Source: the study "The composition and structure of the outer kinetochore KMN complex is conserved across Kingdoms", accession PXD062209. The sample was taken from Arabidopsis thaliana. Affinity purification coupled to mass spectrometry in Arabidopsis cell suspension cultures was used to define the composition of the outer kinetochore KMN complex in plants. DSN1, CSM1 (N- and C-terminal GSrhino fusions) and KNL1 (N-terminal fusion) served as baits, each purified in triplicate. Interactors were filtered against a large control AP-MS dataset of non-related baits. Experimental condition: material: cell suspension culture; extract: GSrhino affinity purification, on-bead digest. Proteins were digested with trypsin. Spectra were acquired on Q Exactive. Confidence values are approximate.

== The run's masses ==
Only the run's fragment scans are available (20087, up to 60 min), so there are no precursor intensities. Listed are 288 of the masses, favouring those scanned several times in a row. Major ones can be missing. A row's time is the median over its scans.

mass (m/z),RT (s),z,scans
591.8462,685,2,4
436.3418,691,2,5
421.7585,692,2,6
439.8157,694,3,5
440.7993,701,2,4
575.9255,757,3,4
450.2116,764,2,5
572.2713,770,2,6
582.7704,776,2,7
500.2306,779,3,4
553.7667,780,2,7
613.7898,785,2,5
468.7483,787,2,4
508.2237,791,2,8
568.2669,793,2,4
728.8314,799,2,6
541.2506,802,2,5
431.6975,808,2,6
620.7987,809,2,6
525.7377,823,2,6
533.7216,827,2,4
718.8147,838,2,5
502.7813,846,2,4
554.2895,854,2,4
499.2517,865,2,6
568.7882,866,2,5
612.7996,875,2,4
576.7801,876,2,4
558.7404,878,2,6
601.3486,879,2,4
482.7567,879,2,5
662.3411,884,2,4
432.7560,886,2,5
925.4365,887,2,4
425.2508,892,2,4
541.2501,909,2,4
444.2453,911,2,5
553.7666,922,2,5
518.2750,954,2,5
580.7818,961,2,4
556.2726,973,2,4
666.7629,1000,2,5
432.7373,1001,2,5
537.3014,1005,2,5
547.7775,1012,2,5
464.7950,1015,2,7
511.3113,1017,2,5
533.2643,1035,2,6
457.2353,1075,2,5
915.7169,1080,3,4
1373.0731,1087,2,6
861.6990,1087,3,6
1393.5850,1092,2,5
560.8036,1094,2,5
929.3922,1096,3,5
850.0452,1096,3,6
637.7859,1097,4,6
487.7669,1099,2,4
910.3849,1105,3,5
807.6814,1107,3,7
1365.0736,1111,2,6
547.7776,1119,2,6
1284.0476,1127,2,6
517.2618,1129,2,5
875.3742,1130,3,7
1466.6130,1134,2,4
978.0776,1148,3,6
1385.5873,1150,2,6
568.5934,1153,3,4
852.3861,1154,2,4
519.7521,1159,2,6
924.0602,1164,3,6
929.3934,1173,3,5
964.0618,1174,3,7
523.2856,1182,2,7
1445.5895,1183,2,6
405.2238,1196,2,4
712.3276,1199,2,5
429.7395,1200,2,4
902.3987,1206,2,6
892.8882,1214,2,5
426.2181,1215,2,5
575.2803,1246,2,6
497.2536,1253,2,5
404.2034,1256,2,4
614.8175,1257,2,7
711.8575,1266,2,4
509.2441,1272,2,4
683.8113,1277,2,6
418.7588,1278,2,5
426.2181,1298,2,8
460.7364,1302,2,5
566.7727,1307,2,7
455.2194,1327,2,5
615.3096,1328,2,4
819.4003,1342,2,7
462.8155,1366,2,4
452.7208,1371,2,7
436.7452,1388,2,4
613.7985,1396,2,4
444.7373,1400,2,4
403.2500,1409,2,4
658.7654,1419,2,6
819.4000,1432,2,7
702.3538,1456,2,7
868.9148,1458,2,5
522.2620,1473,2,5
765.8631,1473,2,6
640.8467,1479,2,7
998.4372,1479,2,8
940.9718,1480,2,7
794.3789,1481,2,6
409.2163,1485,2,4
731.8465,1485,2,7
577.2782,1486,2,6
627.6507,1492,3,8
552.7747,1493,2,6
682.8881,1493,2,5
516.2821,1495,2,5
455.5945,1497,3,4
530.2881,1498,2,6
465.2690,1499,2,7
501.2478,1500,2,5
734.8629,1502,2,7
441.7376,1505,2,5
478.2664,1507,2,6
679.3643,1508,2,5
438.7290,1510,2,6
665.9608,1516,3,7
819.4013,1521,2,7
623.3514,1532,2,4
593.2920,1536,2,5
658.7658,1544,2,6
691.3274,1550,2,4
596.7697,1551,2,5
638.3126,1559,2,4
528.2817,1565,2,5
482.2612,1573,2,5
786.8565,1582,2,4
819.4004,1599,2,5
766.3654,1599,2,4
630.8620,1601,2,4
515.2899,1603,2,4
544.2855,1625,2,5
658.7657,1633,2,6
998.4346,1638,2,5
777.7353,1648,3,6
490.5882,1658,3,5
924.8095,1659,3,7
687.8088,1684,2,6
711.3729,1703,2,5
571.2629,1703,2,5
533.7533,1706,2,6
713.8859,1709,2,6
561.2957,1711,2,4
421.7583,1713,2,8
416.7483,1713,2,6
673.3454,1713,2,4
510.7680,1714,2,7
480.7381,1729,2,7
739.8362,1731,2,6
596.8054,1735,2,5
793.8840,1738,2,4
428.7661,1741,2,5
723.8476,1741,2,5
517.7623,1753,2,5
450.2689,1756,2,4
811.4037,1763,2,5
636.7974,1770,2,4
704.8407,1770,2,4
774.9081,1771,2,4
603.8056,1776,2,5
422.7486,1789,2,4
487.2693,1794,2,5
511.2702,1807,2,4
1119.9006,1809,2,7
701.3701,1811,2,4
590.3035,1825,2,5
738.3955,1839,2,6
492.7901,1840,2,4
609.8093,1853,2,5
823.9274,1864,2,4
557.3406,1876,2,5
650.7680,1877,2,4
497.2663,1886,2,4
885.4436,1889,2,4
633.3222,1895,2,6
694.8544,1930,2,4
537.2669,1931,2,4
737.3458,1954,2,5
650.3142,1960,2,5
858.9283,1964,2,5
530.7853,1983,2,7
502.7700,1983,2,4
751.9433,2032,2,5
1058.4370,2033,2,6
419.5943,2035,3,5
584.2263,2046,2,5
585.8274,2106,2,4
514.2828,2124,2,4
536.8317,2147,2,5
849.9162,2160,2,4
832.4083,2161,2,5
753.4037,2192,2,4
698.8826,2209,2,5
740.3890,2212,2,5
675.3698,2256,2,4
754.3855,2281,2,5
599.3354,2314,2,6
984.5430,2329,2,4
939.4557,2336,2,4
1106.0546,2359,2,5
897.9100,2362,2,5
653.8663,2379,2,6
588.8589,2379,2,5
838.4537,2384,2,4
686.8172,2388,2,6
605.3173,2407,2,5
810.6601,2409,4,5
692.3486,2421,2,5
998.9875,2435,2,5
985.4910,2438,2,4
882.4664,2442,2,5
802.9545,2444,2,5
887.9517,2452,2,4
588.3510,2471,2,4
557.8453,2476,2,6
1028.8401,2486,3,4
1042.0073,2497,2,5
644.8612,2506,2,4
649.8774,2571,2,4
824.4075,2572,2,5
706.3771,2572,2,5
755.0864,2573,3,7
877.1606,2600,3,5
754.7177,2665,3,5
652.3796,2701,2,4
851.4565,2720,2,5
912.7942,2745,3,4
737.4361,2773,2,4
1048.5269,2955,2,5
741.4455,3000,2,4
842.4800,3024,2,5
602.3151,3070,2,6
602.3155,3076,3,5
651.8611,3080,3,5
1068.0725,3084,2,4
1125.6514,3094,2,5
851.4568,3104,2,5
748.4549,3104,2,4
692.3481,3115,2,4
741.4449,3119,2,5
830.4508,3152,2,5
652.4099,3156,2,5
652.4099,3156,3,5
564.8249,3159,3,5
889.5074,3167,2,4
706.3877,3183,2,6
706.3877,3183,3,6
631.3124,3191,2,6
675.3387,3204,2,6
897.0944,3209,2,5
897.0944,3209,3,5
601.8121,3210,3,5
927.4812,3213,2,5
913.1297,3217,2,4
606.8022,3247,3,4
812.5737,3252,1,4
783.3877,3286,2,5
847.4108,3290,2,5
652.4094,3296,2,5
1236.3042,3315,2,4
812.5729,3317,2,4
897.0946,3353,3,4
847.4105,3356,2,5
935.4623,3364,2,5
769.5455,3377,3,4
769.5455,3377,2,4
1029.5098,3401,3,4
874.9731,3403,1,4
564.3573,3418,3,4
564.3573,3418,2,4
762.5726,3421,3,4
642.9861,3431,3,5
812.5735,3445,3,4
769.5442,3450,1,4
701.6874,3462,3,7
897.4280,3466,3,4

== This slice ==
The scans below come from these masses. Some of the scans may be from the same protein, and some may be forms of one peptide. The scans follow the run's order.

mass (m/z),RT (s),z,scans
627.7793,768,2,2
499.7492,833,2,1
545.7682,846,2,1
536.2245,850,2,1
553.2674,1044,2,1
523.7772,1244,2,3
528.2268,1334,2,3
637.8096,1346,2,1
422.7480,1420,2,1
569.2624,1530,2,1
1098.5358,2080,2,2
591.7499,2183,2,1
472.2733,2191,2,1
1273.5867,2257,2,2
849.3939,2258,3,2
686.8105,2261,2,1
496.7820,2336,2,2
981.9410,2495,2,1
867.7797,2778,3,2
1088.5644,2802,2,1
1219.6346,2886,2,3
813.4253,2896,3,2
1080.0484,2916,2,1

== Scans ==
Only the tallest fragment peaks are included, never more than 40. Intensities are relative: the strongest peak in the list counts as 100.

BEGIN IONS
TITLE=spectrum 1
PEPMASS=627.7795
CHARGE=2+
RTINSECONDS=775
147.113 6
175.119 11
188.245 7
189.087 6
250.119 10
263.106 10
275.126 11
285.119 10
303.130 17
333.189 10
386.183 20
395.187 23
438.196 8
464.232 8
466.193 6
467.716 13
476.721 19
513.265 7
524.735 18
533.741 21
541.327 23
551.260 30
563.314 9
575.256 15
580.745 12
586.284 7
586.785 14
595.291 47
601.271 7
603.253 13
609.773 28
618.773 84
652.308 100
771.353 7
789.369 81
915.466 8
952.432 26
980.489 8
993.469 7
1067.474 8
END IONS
Peaks accounted for:
175.119: y_1
189.087: b_2
285.119: b_3-H2O
303.130: b_3
333.189: y_3
386.183: y_7-H2O^2
395.187: y_7^2
438.196: a_4
464.232: y_4
466.193: b_4
467.716: y_8-H2O^2
476.721: y_8^2
524.735: y_9-H2O^2
533.741: y_9^2
551.260: y_5
575.256: y_10-H2O^2
603.253: b_5
618.773: prec-H2O^2
652.308: y_6
771.353: y_7-H2O
789.369: y_7
952.432: y_8
Shortlist:
1) STNYHTSMSAR (99%)
From: SUPPRESSOR-OF-WHITE-APRICOT/SURP RNA-binding domain containing protein 1 (SWAP1, O49570)

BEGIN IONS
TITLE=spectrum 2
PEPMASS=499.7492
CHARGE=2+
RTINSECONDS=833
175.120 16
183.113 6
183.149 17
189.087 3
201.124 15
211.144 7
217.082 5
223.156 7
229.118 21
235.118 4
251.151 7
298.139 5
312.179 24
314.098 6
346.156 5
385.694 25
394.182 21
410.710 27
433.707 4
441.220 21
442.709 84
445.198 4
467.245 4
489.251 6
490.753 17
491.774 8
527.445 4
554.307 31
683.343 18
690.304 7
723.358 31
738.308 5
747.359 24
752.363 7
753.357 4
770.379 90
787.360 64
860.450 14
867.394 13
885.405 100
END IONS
Peaks accounted for:
175.120: y_1
189.087: int(SE-CO)
201.124: a_2
217.082: int(SE)
229.118: b_2
298.139: b_3-H2O
312.179: y_2
385.694: y_6^2
441.220: y_3
445.198: b_4
554.307: y_4
683.343: y_5
752.363: y_6-H2O
753.357: y_6-NH3
770.379: y_6
867.394: y_7-H2O
885.405: y_7
Shortlist:
1) IDSELEHR (99%)
From: Eukaryotic translation initiation factor 4B2 (EIF4B2, Q9SAD7)

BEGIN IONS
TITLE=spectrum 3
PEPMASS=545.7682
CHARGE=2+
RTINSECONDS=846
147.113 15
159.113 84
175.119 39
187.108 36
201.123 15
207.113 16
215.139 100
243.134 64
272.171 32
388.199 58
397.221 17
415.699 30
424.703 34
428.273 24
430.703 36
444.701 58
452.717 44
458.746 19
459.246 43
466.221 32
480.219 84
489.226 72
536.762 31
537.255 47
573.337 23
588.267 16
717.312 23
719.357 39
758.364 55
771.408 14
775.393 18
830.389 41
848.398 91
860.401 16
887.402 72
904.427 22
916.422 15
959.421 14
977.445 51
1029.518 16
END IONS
Peaks accounted for:
159.113: a_2
175.119: y_1
187.108: b_2
272.171: y_2
388.199: y_6^2
428.273: y_3
452.717: y_7^2
536.762: prec-H2O^2
537.255: prec-NH3^2
758.364: y_6-NH3
775.393: y_6
887.402: y_7-NH3
904.427: y_7
916.422: b_8
Shortlist:
1) SVESMERPR (98%)
From: Eukaryotic translation initiation factor 4B2 (EIF4B2, Q9SAD7)

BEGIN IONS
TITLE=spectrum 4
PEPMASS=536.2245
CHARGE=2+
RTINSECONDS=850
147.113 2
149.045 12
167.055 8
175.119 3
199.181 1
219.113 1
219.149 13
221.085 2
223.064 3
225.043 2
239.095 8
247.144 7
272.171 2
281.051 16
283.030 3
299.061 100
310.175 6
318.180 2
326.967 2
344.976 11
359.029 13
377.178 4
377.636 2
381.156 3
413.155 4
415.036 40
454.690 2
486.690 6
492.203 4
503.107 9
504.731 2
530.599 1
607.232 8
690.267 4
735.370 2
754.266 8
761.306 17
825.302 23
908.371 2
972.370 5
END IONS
Peaks accounted for:
175.119: y_1
219.149: a_2
247.144: b_2
318.180: b_3
377.178: y_3
377.636: y_6^2
381.156: y_7-CH4SO^2
413.155: y_7^2
454.690: y_8-CH4SO^2
486.690: y_8^2
492.203: y_4
607.232: y_5
690.267: y_6-CH4SO
754.266: y_6
761.306: y_7-CH4SO
825.302: y_7
908.371: y_8-CH4SO
972.370: y_8
Shortlist:
1) VFAM[Oxidation]DDSDR (99%)
From: SUPPRESSOR-OF-WHITE-APRICOT/SURP RNA-binding domain containing protein 1 (SWAP1, O49570)

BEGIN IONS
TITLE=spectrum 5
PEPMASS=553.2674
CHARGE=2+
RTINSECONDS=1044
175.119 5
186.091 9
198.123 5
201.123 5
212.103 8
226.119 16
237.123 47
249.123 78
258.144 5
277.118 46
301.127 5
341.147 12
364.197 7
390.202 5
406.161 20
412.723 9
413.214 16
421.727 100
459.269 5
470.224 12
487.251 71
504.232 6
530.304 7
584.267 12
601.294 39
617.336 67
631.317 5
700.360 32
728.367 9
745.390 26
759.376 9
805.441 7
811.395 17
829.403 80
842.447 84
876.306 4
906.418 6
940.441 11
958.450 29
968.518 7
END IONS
Peaks accounted for:
175.119: y_1
237.123: y_4^2
249.123: a_2
277.118: b_2
406.161: b_3
700.360: y_6
811.395: y_7-H2O
829.403: y_7
940.441: y_8-H2O
958.450: y_8
Shortlist:
1) FEEINNSPR (75%)
2) another sequence or form (25%)
From: Protein WEAK CHLOROPLAST MOVEMENT UNDER BLUE LIGHT-like 3 (WEL3, Q9FMN1), if the peptide is right

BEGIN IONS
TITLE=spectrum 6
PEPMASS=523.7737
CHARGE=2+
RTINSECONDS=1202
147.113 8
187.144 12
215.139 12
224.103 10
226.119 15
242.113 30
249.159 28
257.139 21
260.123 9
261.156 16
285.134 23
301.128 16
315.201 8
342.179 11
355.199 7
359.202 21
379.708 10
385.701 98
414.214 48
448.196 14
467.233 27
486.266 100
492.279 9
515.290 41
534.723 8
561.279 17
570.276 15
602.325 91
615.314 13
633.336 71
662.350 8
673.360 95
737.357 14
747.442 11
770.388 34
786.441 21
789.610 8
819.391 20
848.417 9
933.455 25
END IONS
Peaks accounted for:
147.113: y_1
226.119: int(PQ)
249.159: a_2
257.139: int(HF-CO)
261.156: y_2
285.134: int(HF)
301.128: int(YH)
385.701: y_6^2
414.214: b_3
448.196: int(YHF)
467.233: y_7^2
486.266: y_4
561.279: b_4
633.336: y_5
770.388: y_6
933.455: y_7
Shortlist:
1) IYHFPQNK (99%)
From: SUPPRESSOR-OF-WHITE-APRICOT/SURP RNA-binding domain containing protein 1 (SWAP1, O49570)
Likely interfering peptide: ASTLASGVPSR, charge 2, m/z 523.29; its peaks: b_3 260.123, y_3 359.202, y_5 515.290, y_6 602.325, y_7 673.360, y_8 786.441

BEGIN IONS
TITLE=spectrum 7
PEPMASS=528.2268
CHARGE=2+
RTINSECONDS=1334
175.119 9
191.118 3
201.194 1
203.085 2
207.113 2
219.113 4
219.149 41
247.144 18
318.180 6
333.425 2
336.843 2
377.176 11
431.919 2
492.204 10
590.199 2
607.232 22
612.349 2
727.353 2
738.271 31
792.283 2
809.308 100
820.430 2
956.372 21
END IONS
Against scan 4, the neutral mass is about 16.00 Da lighter. The peaks in common include scan 4's b_2, b_3, y_1, y_3, y_4 and y_5. Shifted by that mass: that scan's y_6 to 738.271, y_7 to 809.308, y_8 to 956.372.
Peaks accounted for:
175.119: y_1
191.118: int(FA-CO)
203.085: int(AM)
219.113: int(FA)
219.149: a_2
247.144: b_2
318.180: b_3
377.176: y_3
492.204: y_4
590.199: y_5-NH3
607.232: y_5
738.271: y_6
792.283: y_7-NH3
809.308: y_7
956.372: y_8
Shortlist:
1) VFAMDDSDR (99%)
From: SUPPRESSOR-OF-WHITE-APRICOT/SURP RNA-binding domain containing protein 1 (SWAP1, O49570)

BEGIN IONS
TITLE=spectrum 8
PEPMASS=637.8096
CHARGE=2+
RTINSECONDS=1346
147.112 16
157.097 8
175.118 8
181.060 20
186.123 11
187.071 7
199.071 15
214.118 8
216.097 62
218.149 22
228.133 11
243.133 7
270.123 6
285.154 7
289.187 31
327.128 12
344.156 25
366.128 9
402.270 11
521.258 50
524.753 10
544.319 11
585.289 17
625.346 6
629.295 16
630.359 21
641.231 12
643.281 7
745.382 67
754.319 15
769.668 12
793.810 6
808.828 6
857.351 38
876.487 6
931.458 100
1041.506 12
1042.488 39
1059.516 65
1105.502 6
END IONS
Peaks accounted for:
147.112: y_1
199.071: b_2-NH3
216.097: b_2
218.149: y_2
228.133: int(NI)
289.187: y_3
327.128: b_3-NH3
344.156: b_3
402.270: y_4
521.258: y_9-H2O^2
585.289: y_10-H2O^2
629.295: prec-NH3^2
630.359: y_6
745.382: y_7
931.458: y_8
1041.506: y_9-H2O
1042.488: y_9-NH3
1059.516: y_9
Shortlist:
1) SQQWDNNIAAK (99%)
From: hypothetical protein (AT9943_LOCUS19399, A0A7G2F951)

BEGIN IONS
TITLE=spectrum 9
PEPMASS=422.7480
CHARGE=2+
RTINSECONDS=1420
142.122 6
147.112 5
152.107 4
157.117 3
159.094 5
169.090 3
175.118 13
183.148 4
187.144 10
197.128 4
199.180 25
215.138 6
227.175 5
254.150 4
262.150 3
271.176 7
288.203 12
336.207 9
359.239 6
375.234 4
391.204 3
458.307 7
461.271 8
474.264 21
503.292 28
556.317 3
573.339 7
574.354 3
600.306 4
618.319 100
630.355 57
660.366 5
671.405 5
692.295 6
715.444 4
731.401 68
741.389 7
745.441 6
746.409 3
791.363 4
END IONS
Peaks accounted for:
175.118: y_1
199.180: a_2
227.175: b_2
271.176: y_2-NH3
288.203: y_2
503.292: y_4
600.306: y_5-H2O
618.319: y_5
731.401: y_6
Shortlist:
1) LLDSQLR (80%)
2) another sequence or form (20%)

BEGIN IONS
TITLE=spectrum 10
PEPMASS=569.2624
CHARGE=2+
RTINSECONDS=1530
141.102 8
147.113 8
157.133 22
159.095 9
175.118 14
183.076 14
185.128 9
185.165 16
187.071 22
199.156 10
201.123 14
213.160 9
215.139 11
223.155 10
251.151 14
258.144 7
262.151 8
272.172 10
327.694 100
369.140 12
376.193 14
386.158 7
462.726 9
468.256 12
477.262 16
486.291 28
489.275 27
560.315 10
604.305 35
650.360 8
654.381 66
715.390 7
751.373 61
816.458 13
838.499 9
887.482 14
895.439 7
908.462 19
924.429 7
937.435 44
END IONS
Peaks accounted for:
175.118: y_1
183.076: b_2-H2O
262.151: y_2
369.140: b_4-H2O
376.193: y_3
489.275: y_4
604.305: y_5
751.373: y_6
937.435: y_8
Shortlist:
1) EAGEFDLNSR (99%)
From: hypothetical protein (AT9943_LOCUS19399, A0A7G2F951)

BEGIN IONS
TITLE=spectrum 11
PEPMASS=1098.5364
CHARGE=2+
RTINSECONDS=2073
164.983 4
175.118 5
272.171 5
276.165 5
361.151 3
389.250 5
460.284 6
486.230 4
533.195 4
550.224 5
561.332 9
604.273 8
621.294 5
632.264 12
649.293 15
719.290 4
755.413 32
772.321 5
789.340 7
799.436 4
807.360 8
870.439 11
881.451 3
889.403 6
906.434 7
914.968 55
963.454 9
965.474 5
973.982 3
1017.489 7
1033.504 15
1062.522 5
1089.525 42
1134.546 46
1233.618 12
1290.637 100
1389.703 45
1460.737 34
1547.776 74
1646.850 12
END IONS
Peaks accounted for: none
Shortlist: unknown

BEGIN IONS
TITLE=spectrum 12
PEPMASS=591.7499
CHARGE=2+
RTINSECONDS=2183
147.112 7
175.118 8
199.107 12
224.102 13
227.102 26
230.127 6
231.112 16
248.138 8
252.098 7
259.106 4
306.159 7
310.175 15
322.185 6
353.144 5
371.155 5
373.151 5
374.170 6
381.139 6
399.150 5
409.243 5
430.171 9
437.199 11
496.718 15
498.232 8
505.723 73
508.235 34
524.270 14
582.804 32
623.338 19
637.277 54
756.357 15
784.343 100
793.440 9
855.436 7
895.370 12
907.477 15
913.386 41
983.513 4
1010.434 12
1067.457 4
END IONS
Peaks accounted for:
175.118: y_1
199.107: int(PE-CO)
227.102: int(PE)
252.098: b_3-H2O
306.159: y_2
371.155: a_4
374.170: int(PEF)
381.139: b_4-H2O
399.150: b_4
437.199: y_3
496.718: y_8-H2O^2
505.723: y_8^2
508.235: y_4
637.277: y_5
784.343: y_6
895.370: y_7-H2O
913.386: y_7
1010.434: y_8
1067.457: y_9
Shortlist:
1) N[Deamidated]GPEFEAMMR (99%)
From: SUPPRESSOR-OF-WHITE-APRICOT/SURP RNA-binding domain containing protein 1 (SWAP1, O49570)

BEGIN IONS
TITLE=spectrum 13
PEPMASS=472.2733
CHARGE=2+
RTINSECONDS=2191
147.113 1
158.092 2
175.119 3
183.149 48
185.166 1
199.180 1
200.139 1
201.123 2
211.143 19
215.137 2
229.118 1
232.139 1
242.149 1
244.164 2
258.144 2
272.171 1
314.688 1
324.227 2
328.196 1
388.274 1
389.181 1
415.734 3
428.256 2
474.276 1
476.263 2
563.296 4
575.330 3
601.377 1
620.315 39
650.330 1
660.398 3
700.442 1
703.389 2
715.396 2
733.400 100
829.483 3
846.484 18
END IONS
Peaks accounted for:
158.092: y_1-NH3
175.119: y_1
183.149: a_2
211.143: b_2
232.139: y_2
258.144: int(LGS)
324.227: b_3
328.196: y_3-NH3
476.263: y_4
563.296: y_5
620.315: y_6
715.396: y_7-H2O
733.400: y_7
846.484: y_8
Shortlist:
1) PILGSMLGR (99%)
From: SUPPRESSOR-OF-WHITE-APRICOT/SURP RNA-binding domain containing protein 1 (SWAP1, O49570)

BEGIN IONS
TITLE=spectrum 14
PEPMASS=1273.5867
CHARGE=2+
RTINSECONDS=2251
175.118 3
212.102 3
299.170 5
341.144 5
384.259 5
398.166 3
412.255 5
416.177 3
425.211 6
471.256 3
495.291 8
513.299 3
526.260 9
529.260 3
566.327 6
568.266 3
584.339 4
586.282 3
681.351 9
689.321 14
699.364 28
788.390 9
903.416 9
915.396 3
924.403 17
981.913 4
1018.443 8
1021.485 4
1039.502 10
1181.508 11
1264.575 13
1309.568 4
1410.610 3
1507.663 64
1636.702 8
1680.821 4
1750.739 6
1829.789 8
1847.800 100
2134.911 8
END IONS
Peaks accounted for:
175.118: y_1
212.102: int(PN)
299.170: int(GLGA)
341.144: int(PNE)
384.259: a_5
398.166: int(ADPN)
412.255: b_5
425.211: y_3
495.291: b_6-H2O
513.299: b_6
526.260: y_4
566.327: b_7-H2O
584.339: b_7
681.351: b_8-H2O
689.321: y_5
699.364: b_8
788.390: y_6
903.416: y_7
915.396: y_15-H2O^2
924.403: y_15^2
981.913: y_16^2
1018.443: y_8
1021.485: b_11-H2O
1039.502: b_11
1181.508: y_9
1264.575: prec-H2O^2
1309.568: y_10
1410.610: y_11
1507.663: y_12
1636.702: y_13
1750.739: y_14
1829.789: y_15-H2O
1847.800: y_15
2134.911: y_18
Shortlist:
1) LGLGATADPNEPTQYDDVYTSYR (99%)
From: SUPPRESSOR-OF-WHITE-APRICOT/SURP RNA-binding domain containing protein 1 (SWAP1, O49570)

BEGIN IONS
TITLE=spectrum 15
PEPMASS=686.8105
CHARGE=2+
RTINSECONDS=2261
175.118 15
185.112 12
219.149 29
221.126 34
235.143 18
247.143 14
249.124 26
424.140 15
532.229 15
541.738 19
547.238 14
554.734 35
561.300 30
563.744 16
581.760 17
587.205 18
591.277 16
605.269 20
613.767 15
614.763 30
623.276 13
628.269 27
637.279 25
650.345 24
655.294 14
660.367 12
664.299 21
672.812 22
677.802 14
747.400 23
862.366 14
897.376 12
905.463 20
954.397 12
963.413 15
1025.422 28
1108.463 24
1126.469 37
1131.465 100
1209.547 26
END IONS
Peaks accounted for: none
Shortlist: no confident match

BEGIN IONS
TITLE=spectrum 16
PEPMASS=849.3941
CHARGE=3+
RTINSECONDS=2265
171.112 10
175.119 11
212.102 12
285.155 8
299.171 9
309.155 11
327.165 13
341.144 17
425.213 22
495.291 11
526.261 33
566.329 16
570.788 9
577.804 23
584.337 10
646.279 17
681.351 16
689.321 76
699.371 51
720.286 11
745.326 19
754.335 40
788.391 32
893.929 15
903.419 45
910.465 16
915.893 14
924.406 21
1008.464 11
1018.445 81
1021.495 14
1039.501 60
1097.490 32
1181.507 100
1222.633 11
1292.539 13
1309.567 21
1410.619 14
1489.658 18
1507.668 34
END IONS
The same neutral mass as scan 14, at another charge and at about the same time. The peaks in common include that scan's y_6, y_7, y_8, y_9, y_10, y_11, y_12 and y_15^2.
Peaks accounted for:
171.112: b_2
175.119: y_1
212.102: int(PN)
299.171: int(GLGA)
309.155: int(PTQ-H2O)
327.165: int(PTQ)
341.144: int(PNE)
425.213: y_3
495.291: b_6-H2O
526.261: y_4
566.329: b_7-H2O
584.337: b_7
646.279: y_10-H2O^2
681.351: b_8-H2O
689.321: y_5
699.371: b_8
720.286: int(PTQYDD)
745.326: y_12-H2O^2
754.335: y_12^2
788.391: y_6
903.419: y_7
910.465: b_10
915.893: y_15-NH3^2
924.406: y_15^2
1018.445: y_8
1021.495: b_11-H2O
1039.501: b_11
1181.507: y_9
1292.539: y_10-NH3
1309.567: y_10
1410.619: y_11
1489.658: y_12-H2O
1507.668: y_12
Shortlist:
1) LGLGATADPNEPTQYDDVYTSYR (99%)
From: SUPPRESSOR-OF-WHITE-APRICOT/SURP RNA-binding domain containing protein 1 (SWAP1, O49570)

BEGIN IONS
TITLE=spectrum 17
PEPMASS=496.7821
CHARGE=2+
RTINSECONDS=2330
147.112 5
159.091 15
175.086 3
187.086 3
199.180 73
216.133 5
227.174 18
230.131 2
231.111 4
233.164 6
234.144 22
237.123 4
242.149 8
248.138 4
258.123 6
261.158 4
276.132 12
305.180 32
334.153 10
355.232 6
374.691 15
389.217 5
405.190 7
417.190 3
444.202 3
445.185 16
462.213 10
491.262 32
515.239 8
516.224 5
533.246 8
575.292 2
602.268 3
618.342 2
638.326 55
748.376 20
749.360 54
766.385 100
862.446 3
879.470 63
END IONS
Peaks accounted for:
147.112: y_1
159.091: imm(W)
199.180: a_2
216.133: y_2-H2O
227.174: b_2
234.144: y_2
242.149: int(LQ)
248.138: int(QF-CO)
258.123: int(WA)
276.132: int(QF)
305.180: y_3
334.153: int(FW)
355.232: b_3
374.691: y_6-H2O^2
389.217: int(LQF)
405.190: int(FWA)
462.213: int(QFW)
491.262: y_4
533.246: int(QFWA)
575.292: int(LQFW)
638.326: y_5
748.376: y_6-H2O
749.360: y_6-NH3
766.385: y_6
862.446: y_7-NH3
879.470: y_7
Shortlist:
1) ILQFWASK (99%)
From: SUPPRESSOR-OF-WHITE-APRICOT/SURP RNA-binding domain containing protein 1 (SWAP1, O49570)

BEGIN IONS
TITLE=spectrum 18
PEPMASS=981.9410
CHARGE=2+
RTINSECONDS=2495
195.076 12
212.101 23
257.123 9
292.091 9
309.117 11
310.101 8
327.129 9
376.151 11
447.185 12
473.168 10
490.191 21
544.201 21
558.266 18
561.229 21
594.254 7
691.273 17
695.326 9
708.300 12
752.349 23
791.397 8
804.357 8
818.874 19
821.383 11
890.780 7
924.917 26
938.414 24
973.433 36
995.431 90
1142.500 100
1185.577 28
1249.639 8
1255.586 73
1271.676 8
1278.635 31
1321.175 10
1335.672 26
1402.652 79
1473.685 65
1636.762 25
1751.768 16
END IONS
Peaks accounted for:
195.076: b_2-NH3
212.101: b_2
309.117: b_3-H2O
310.101: b_3-NH3
327.129: b_3
376.151: int(PDY)
447.185: int(PDYA)
473.168: b_4-NH3
490.191: b_4
544.201: b_5-NH3
558.266: y_4
561.229: b_5
594.254: int(PDYAF)
691.273: b_6-NH3
695.326: y_5
708.300: b_6
752.349: y_6
804.357: b_7-NH3
818.874: y_14^2
821.383: b_7
924.917: y_16^2
938.414: y_8
973.433: prec-NH3^2
995.431: y_9
1142.500: y_10
1255.586: y_11
1402.652: y_12
1473.685: y_13
1636.762: y_14
1751.768: y_15
Shortlist:
1) NPDYAFLFGGEGHGYYR (99%)
From: SUPPRESSOR-OF-WHITE-APRICOT/SURP RNA-binding domain containing protein 1 (SWAP1, O49570)

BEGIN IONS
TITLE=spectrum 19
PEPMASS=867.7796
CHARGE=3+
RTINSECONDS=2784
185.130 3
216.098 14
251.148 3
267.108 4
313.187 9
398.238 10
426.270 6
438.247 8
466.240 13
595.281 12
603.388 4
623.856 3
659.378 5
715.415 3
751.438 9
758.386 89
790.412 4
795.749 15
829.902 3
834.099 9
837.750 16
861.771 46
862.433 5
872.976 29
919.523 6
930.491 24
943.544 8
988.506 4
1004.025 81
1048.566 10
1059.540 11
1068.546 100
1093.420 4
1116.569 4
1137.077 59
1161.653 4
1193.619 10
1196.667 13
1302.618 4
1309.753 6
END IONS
Peaks accounted for:
216.098: b_2
251.148: int(LH)
267.108: int(HE)
438.247: a_4
466.240: b_4
595.281: b_5
623.856: y_11^2
659.378: y_12^2
751.438: y_14^2
758.386: y_20^3
829.902: b_14^2
834.099: y_22^3
861.771: prec-H2O^3
872.976: y_16^2
930.491: y_17^2
943.544: y_9
1004.025: y_18^2
1059.540: y_19-H2O^2
1068.546: y_19^2
1137.077: y_20^2
1193.619: y_21^2
Shortlist:
1) TNLHEFDNEALAFRPILGSMLGR (90%)
From: SUPPRESSOR-OF-WHITE-APRICOT/SURP RNA-binding domain containing protein 1 (SWAP1, O49570)
Likely interfering peptide: IAQIIGPVLDVAFPPGK, charge 2, m/z 868.01; its peaks: b_2 185.130, b_3 313.187, y_4 398.238, b_4 426.270, y_7 715.415, y_12 1196.667, y_13 1309.753

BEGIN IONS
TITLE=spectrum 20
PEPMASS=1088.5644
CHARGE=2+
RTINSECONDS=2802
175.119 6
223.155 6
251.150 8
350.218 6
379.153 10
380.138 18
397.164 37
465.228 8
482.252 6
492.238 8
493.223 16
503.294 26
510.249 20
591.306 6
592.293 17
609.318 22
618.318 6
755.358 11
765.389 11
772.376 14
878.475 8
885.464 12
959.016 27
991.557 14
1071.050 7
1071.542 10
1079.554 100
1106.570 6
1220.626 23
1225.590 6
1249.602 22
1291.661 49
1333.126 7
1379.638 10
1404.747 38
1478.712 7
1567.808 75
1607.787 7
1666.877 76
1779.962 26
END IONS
Peaks accounted for:
175.119: y_1
223.155: int(HI-CO)
251.150: int(HI)
350.218: int(HIV)
379.153: b_3-H2O
380.138: b_3-NH3
397.164: b_3
482.252: a_4
492.238: b_4-H2O
493.223: b_4-NH3
503.294: y_4
510.249: b_4
591.306: b_5-H2O
592.293: b_5-NH3
609.318: b_5
618.318: y_5
755.358: b_6-NH3
765.389: y_6
772.376: b_6
878.475: y_7
885.464: b_7
959.016: y_16^2
991.557: y_8
1079.554: prec-H2O^2
1220.626: y_10
1291.661: y_11
1404.747: y_12
1567.808: y_13
1666.877: y_14
1779.962: y_15
Shortlist:
1) QMHIVYLANDILFDSLQR (99%)
From: SUPPRESSOR-OF-WHITE-APRICOT/SURP RNA-binding domain containing protein 1 (SWAP1, O49570)

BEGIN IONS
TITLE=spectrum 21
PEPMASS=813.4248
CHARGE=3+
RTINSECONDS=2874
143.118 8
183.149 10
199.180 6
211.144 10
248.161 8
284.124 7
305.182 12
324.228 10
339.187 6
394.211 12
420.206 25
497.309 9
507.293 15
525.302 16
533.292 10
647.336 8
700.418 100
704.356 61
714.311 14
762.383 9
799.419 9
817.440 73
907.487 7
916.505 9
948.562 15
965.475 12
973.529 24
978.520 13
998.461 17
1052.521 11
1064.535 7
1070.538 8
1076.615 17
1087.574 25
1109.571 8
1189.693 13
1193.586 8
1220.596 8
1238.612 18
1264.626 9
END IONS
Peaks accounted for:
143.118: a_2
183.149: int(PL-CO)
211.144: int(PL)
248.161: y_2
284.124: int(PAD)
305.182: y_3
394.211: b_5-H2O
420.206: y_4
497.309: a_6
507.293: b_6-H2O
525.302: b_6
533.292: y_5
647.336: y_6
704.356: y_7
817.440: y_8
907.487: b_10
916.505: y_9
973.529: y_10
978.520: b_11
1070.538: y_11-NH3
1087.574: y_11
1109.571: b_12
1220.596: b_13-H2O
1238.612: b_13
Shortlist:
1) GLSGPLPADVAMELNGVLGNLN[Deamidated]GTK (99%)
From: SUPPRESSOR-OF-WHITE-APRICOT/SURP RNA-binding domain containing protein 1 (SWAP1, O49570)

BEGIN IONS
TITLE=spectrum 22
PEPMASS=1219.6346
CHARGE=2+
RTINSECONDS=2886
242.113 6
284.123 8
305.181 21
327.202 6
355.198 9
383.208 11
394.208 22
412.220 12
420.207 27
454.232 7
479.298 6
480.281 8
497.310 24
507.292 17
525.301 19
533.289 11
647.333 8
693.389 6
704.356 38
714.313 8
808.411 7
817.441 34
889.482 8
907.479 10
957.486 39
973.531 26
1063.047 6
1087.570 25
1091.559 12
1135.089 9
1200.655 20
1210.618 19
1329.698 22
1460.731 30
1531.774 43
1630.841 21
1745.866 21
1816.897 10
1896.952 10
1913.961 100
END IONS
Same neutral mass as scan 21, in a different charge state and at about the same time. Shared peaks include that scan's y_3, y_4, y_5, y_6, y_7, y_8, y_10 and y_11.
Peaks accounted for:
242.113: int(SGP)
284.123: int(PAD)
305.181: y_3
327.202: int(GVLG)
355.198: int(LSGP)
394.208: b_5-H2O
412.220: b_5
420.207: y_4
497.310: a_6
507.292: b_6-H2O
525.301: b_6
533.289: y_5
647.333: y_6
693.389: b_8
704.356: y_7
808.411: b_9
817.441: y_8
889.482: b_10-H2O
907.479: b_10
957.486: y_19^2
973.531: y_10
1087.570: y_11
1091.559: b_12-H2O
1200.655: y_12
1210.618: prec-H2O^2
1329.698: y_13
1460.731: y_14
1531.774: y_15
1630.841: y_16
1745.866: y_17
1816.897: y_18
1896.952: y_19-NH3
1913.961: y_19
Shortlist:
1) GLSGPLPADVAMELNGVLGNLN[Deamidated]GTK (99%)
From: SUPPRESSOR-OF-WHITE-APRICOT/SURP RNA-binding domain containing protein 1 (SWAP1, O49570)

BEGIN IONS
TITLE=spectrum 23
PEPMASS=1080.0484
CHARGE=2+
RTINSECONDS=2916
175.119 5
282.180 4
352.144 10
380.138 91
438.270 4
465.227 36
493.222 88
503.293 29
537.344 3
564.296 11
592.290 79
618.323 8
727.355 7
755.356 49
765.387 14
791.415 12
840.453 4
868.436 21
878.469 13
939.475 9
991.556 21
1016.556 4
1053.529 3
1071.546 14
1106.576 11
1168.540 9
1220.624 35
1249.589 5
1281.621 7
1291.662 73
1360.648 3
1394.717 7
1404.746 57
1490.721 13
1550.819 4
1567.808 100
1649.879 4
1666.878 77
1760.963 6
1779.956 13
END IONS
Relative to scan 20, the neutral mass is about 17.03 Da lighter. The peaks in common include that scan's y_7, y_8, y_10, y_11, y_12, y_13, y_14 and y_15. Moved by the same mass: scan 20's b_3 to 380.138, b_4 to 493.222, b_5 to 592.290, b_6 to 755.356, b_7 to 868.436.
Peaks accounted for:
175.119: y_1
352.144: a_3
380.138: b_3
465.227: a_4
493.222: b_4
503.293: y_4
564.296: a_5
592.290: b_5
618.323: y_5
727.355: a_6
755.356: b_6
765.387: y_6
868.436: b_7
878.469: y_7
939.475: b_8
991.556: y_8
1071.546: prec-NH3^2
1106.576: y_9
1168.540: b_10
1220.624: y_10
1281.621: b_11
1291.662: y_11
1394.717: b_12
1404.746: y_12
1567.808: y_13
1666.878: y_14
1779.956: y_15
Shortlist:
1) [Gln->pyro-Glu]-QMHIVYLANDILFDSLQR (99%)
From: SUPPRESSOR-OF-WHITE-APRICOT/SURP RNA-binding domain containing protein 1 (SWAP1, O49570)

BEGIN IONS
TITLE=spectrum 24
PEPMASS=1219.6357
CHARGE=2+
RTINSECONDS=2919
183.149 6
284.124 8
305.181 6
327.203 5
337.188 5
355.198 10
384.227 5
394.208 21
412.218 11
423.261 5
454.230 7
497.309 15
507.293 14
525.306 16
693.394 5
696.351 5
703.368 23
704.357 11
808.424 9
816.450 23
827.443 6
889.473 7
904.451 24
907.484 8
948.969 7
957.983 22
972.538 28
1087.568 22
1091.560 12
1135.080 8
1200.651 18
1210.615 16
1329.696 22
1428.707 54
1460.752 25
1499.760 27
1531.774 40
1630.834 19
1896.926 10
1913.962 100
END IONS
The same precursor as scan 22. A modification may sit on another residue here, which would move the fragments between the two sites. Shared peaks include scan 22's y_3, y_11, y_12, y_13, y_14, y_15, y_16 and y_19.
Peaks accounted for:
284.124: int(PAD)
305.181: y_3
327.203: int(GVLG)
355.198: int(LSGP)
394.208: b_5-H2O
412.218: b_5
454.230: int(PADVA)
497.309: a_6
507.293: b_6-H2O
525.306: b_6
693.394: b_8
703.368: y_7
808.424: b_9
816.450: y_8
889.473: b_10-H2O
907.484: b_10
948.969: y_19-NH3^2
972.538: y_10
1087.568: y_11
1091.560: b_12-H2O
1200.651: y_12
1210.615: prec-H2O^2
1329.696: y_13
1460.752: y_14
1531.774: y_15
1630.834: y_16
1896.926: y_19-NH3
1913.962: y_19
Shortlist:
1) GLSGPLPADVAMELN[Deamidated]GVLGNLNGTK (98%)
From: SUPPRESSOR-OF-WHITE-APRICOT/SURP RNA-binding domain containing protein 1 (SWAP1, O49570)

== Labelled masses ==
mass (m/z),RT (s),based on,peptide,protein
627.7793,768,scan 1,STNYHTSMSAR,SWAP1
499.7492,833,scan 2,IDSELEHR,EIF4B2
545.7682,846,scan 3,SVESMERPR,EIF4B2
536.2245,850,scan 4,VFAM[Oxidation]DDSDR,SWAP1
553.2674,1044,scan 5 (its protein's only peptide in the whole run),FEEINNSPR (uncertain),"WEL3, if the peptide is right (rests on one peptide)"
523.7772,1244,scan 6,IYHFPQNK,SWAP1
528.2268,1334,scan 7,VFAMDDSDR,SWAP1
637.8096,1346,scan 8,SQQWDNNIAAK,hypothetical protein (A0A7G2F951)
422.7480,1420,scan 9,LLDSQLR (uncertain),-
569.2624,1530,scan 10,EAGEFDLNSR,hypothetical protein (A0A7G2F951)
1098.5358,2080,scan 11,unknown,-
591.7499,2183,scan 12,N[Deamidated]GPEFEAMMR,SWAP1
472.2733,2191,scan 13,PILGSMLGR,SWAP1
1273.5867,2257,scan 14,LGLGATADPNEPTQYDDVYTSYR,SWAP1
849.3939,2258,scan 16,LGLGATADPNEPTQYDDVYTSYR,SWAP1
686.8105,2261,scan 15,unknown,-
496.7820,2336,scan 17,ILQFWASK,SWAP1
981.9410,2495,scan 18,NPDYAFLFGGEGHGYYR,SWAP1
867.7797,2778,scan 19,TNLHEFDNEALAFRPILGSMLGR,SWAP1
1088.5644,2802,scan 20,QMHIVYLANDILFDSLQR,SWAP1
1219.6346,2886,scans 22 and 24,GLSGPLPADVAMELNGVLGNLN[Deamidated]GTK,SWAP1
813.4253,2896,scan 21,GLSGPLPADVAMELNGVLGNLN[Deamidated]GTK,SWAP1
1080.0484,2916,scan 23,[Gln->pyro-Glu]-QMHIVYLANDILFDSLQR,SWAP1

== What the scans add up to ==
- Scans 1, 4, 6, 7, 12, 13, 14, 16, 17, 18, 19, 20, 21, 22, 23 and 24: 11 peptides of SUPPRESSOR-OF-WHITE-APRICOT/SURP RNA-binding domain containing protein 1 (SWAP1, O49570). These scans cover residues 140-149, 155-171, 262-286, 314-340, 342-372, 382-389, 610-632 and 636-646 of its 650 residues.
- Scans 2 and 3: 2 peptides of Eukaryotic translation initiation factor 4B2 (EIF4B2, Q9SAD7). These scans cover residues 386-393 and 499-507 of its 549 residues.
- Scans 8 and 10: 2 peptides of hypothetical protein (AT9943_LOCUS19399, A0A7G2F951). These scans cover residues 541-551 and 710-719 of its 719 residues.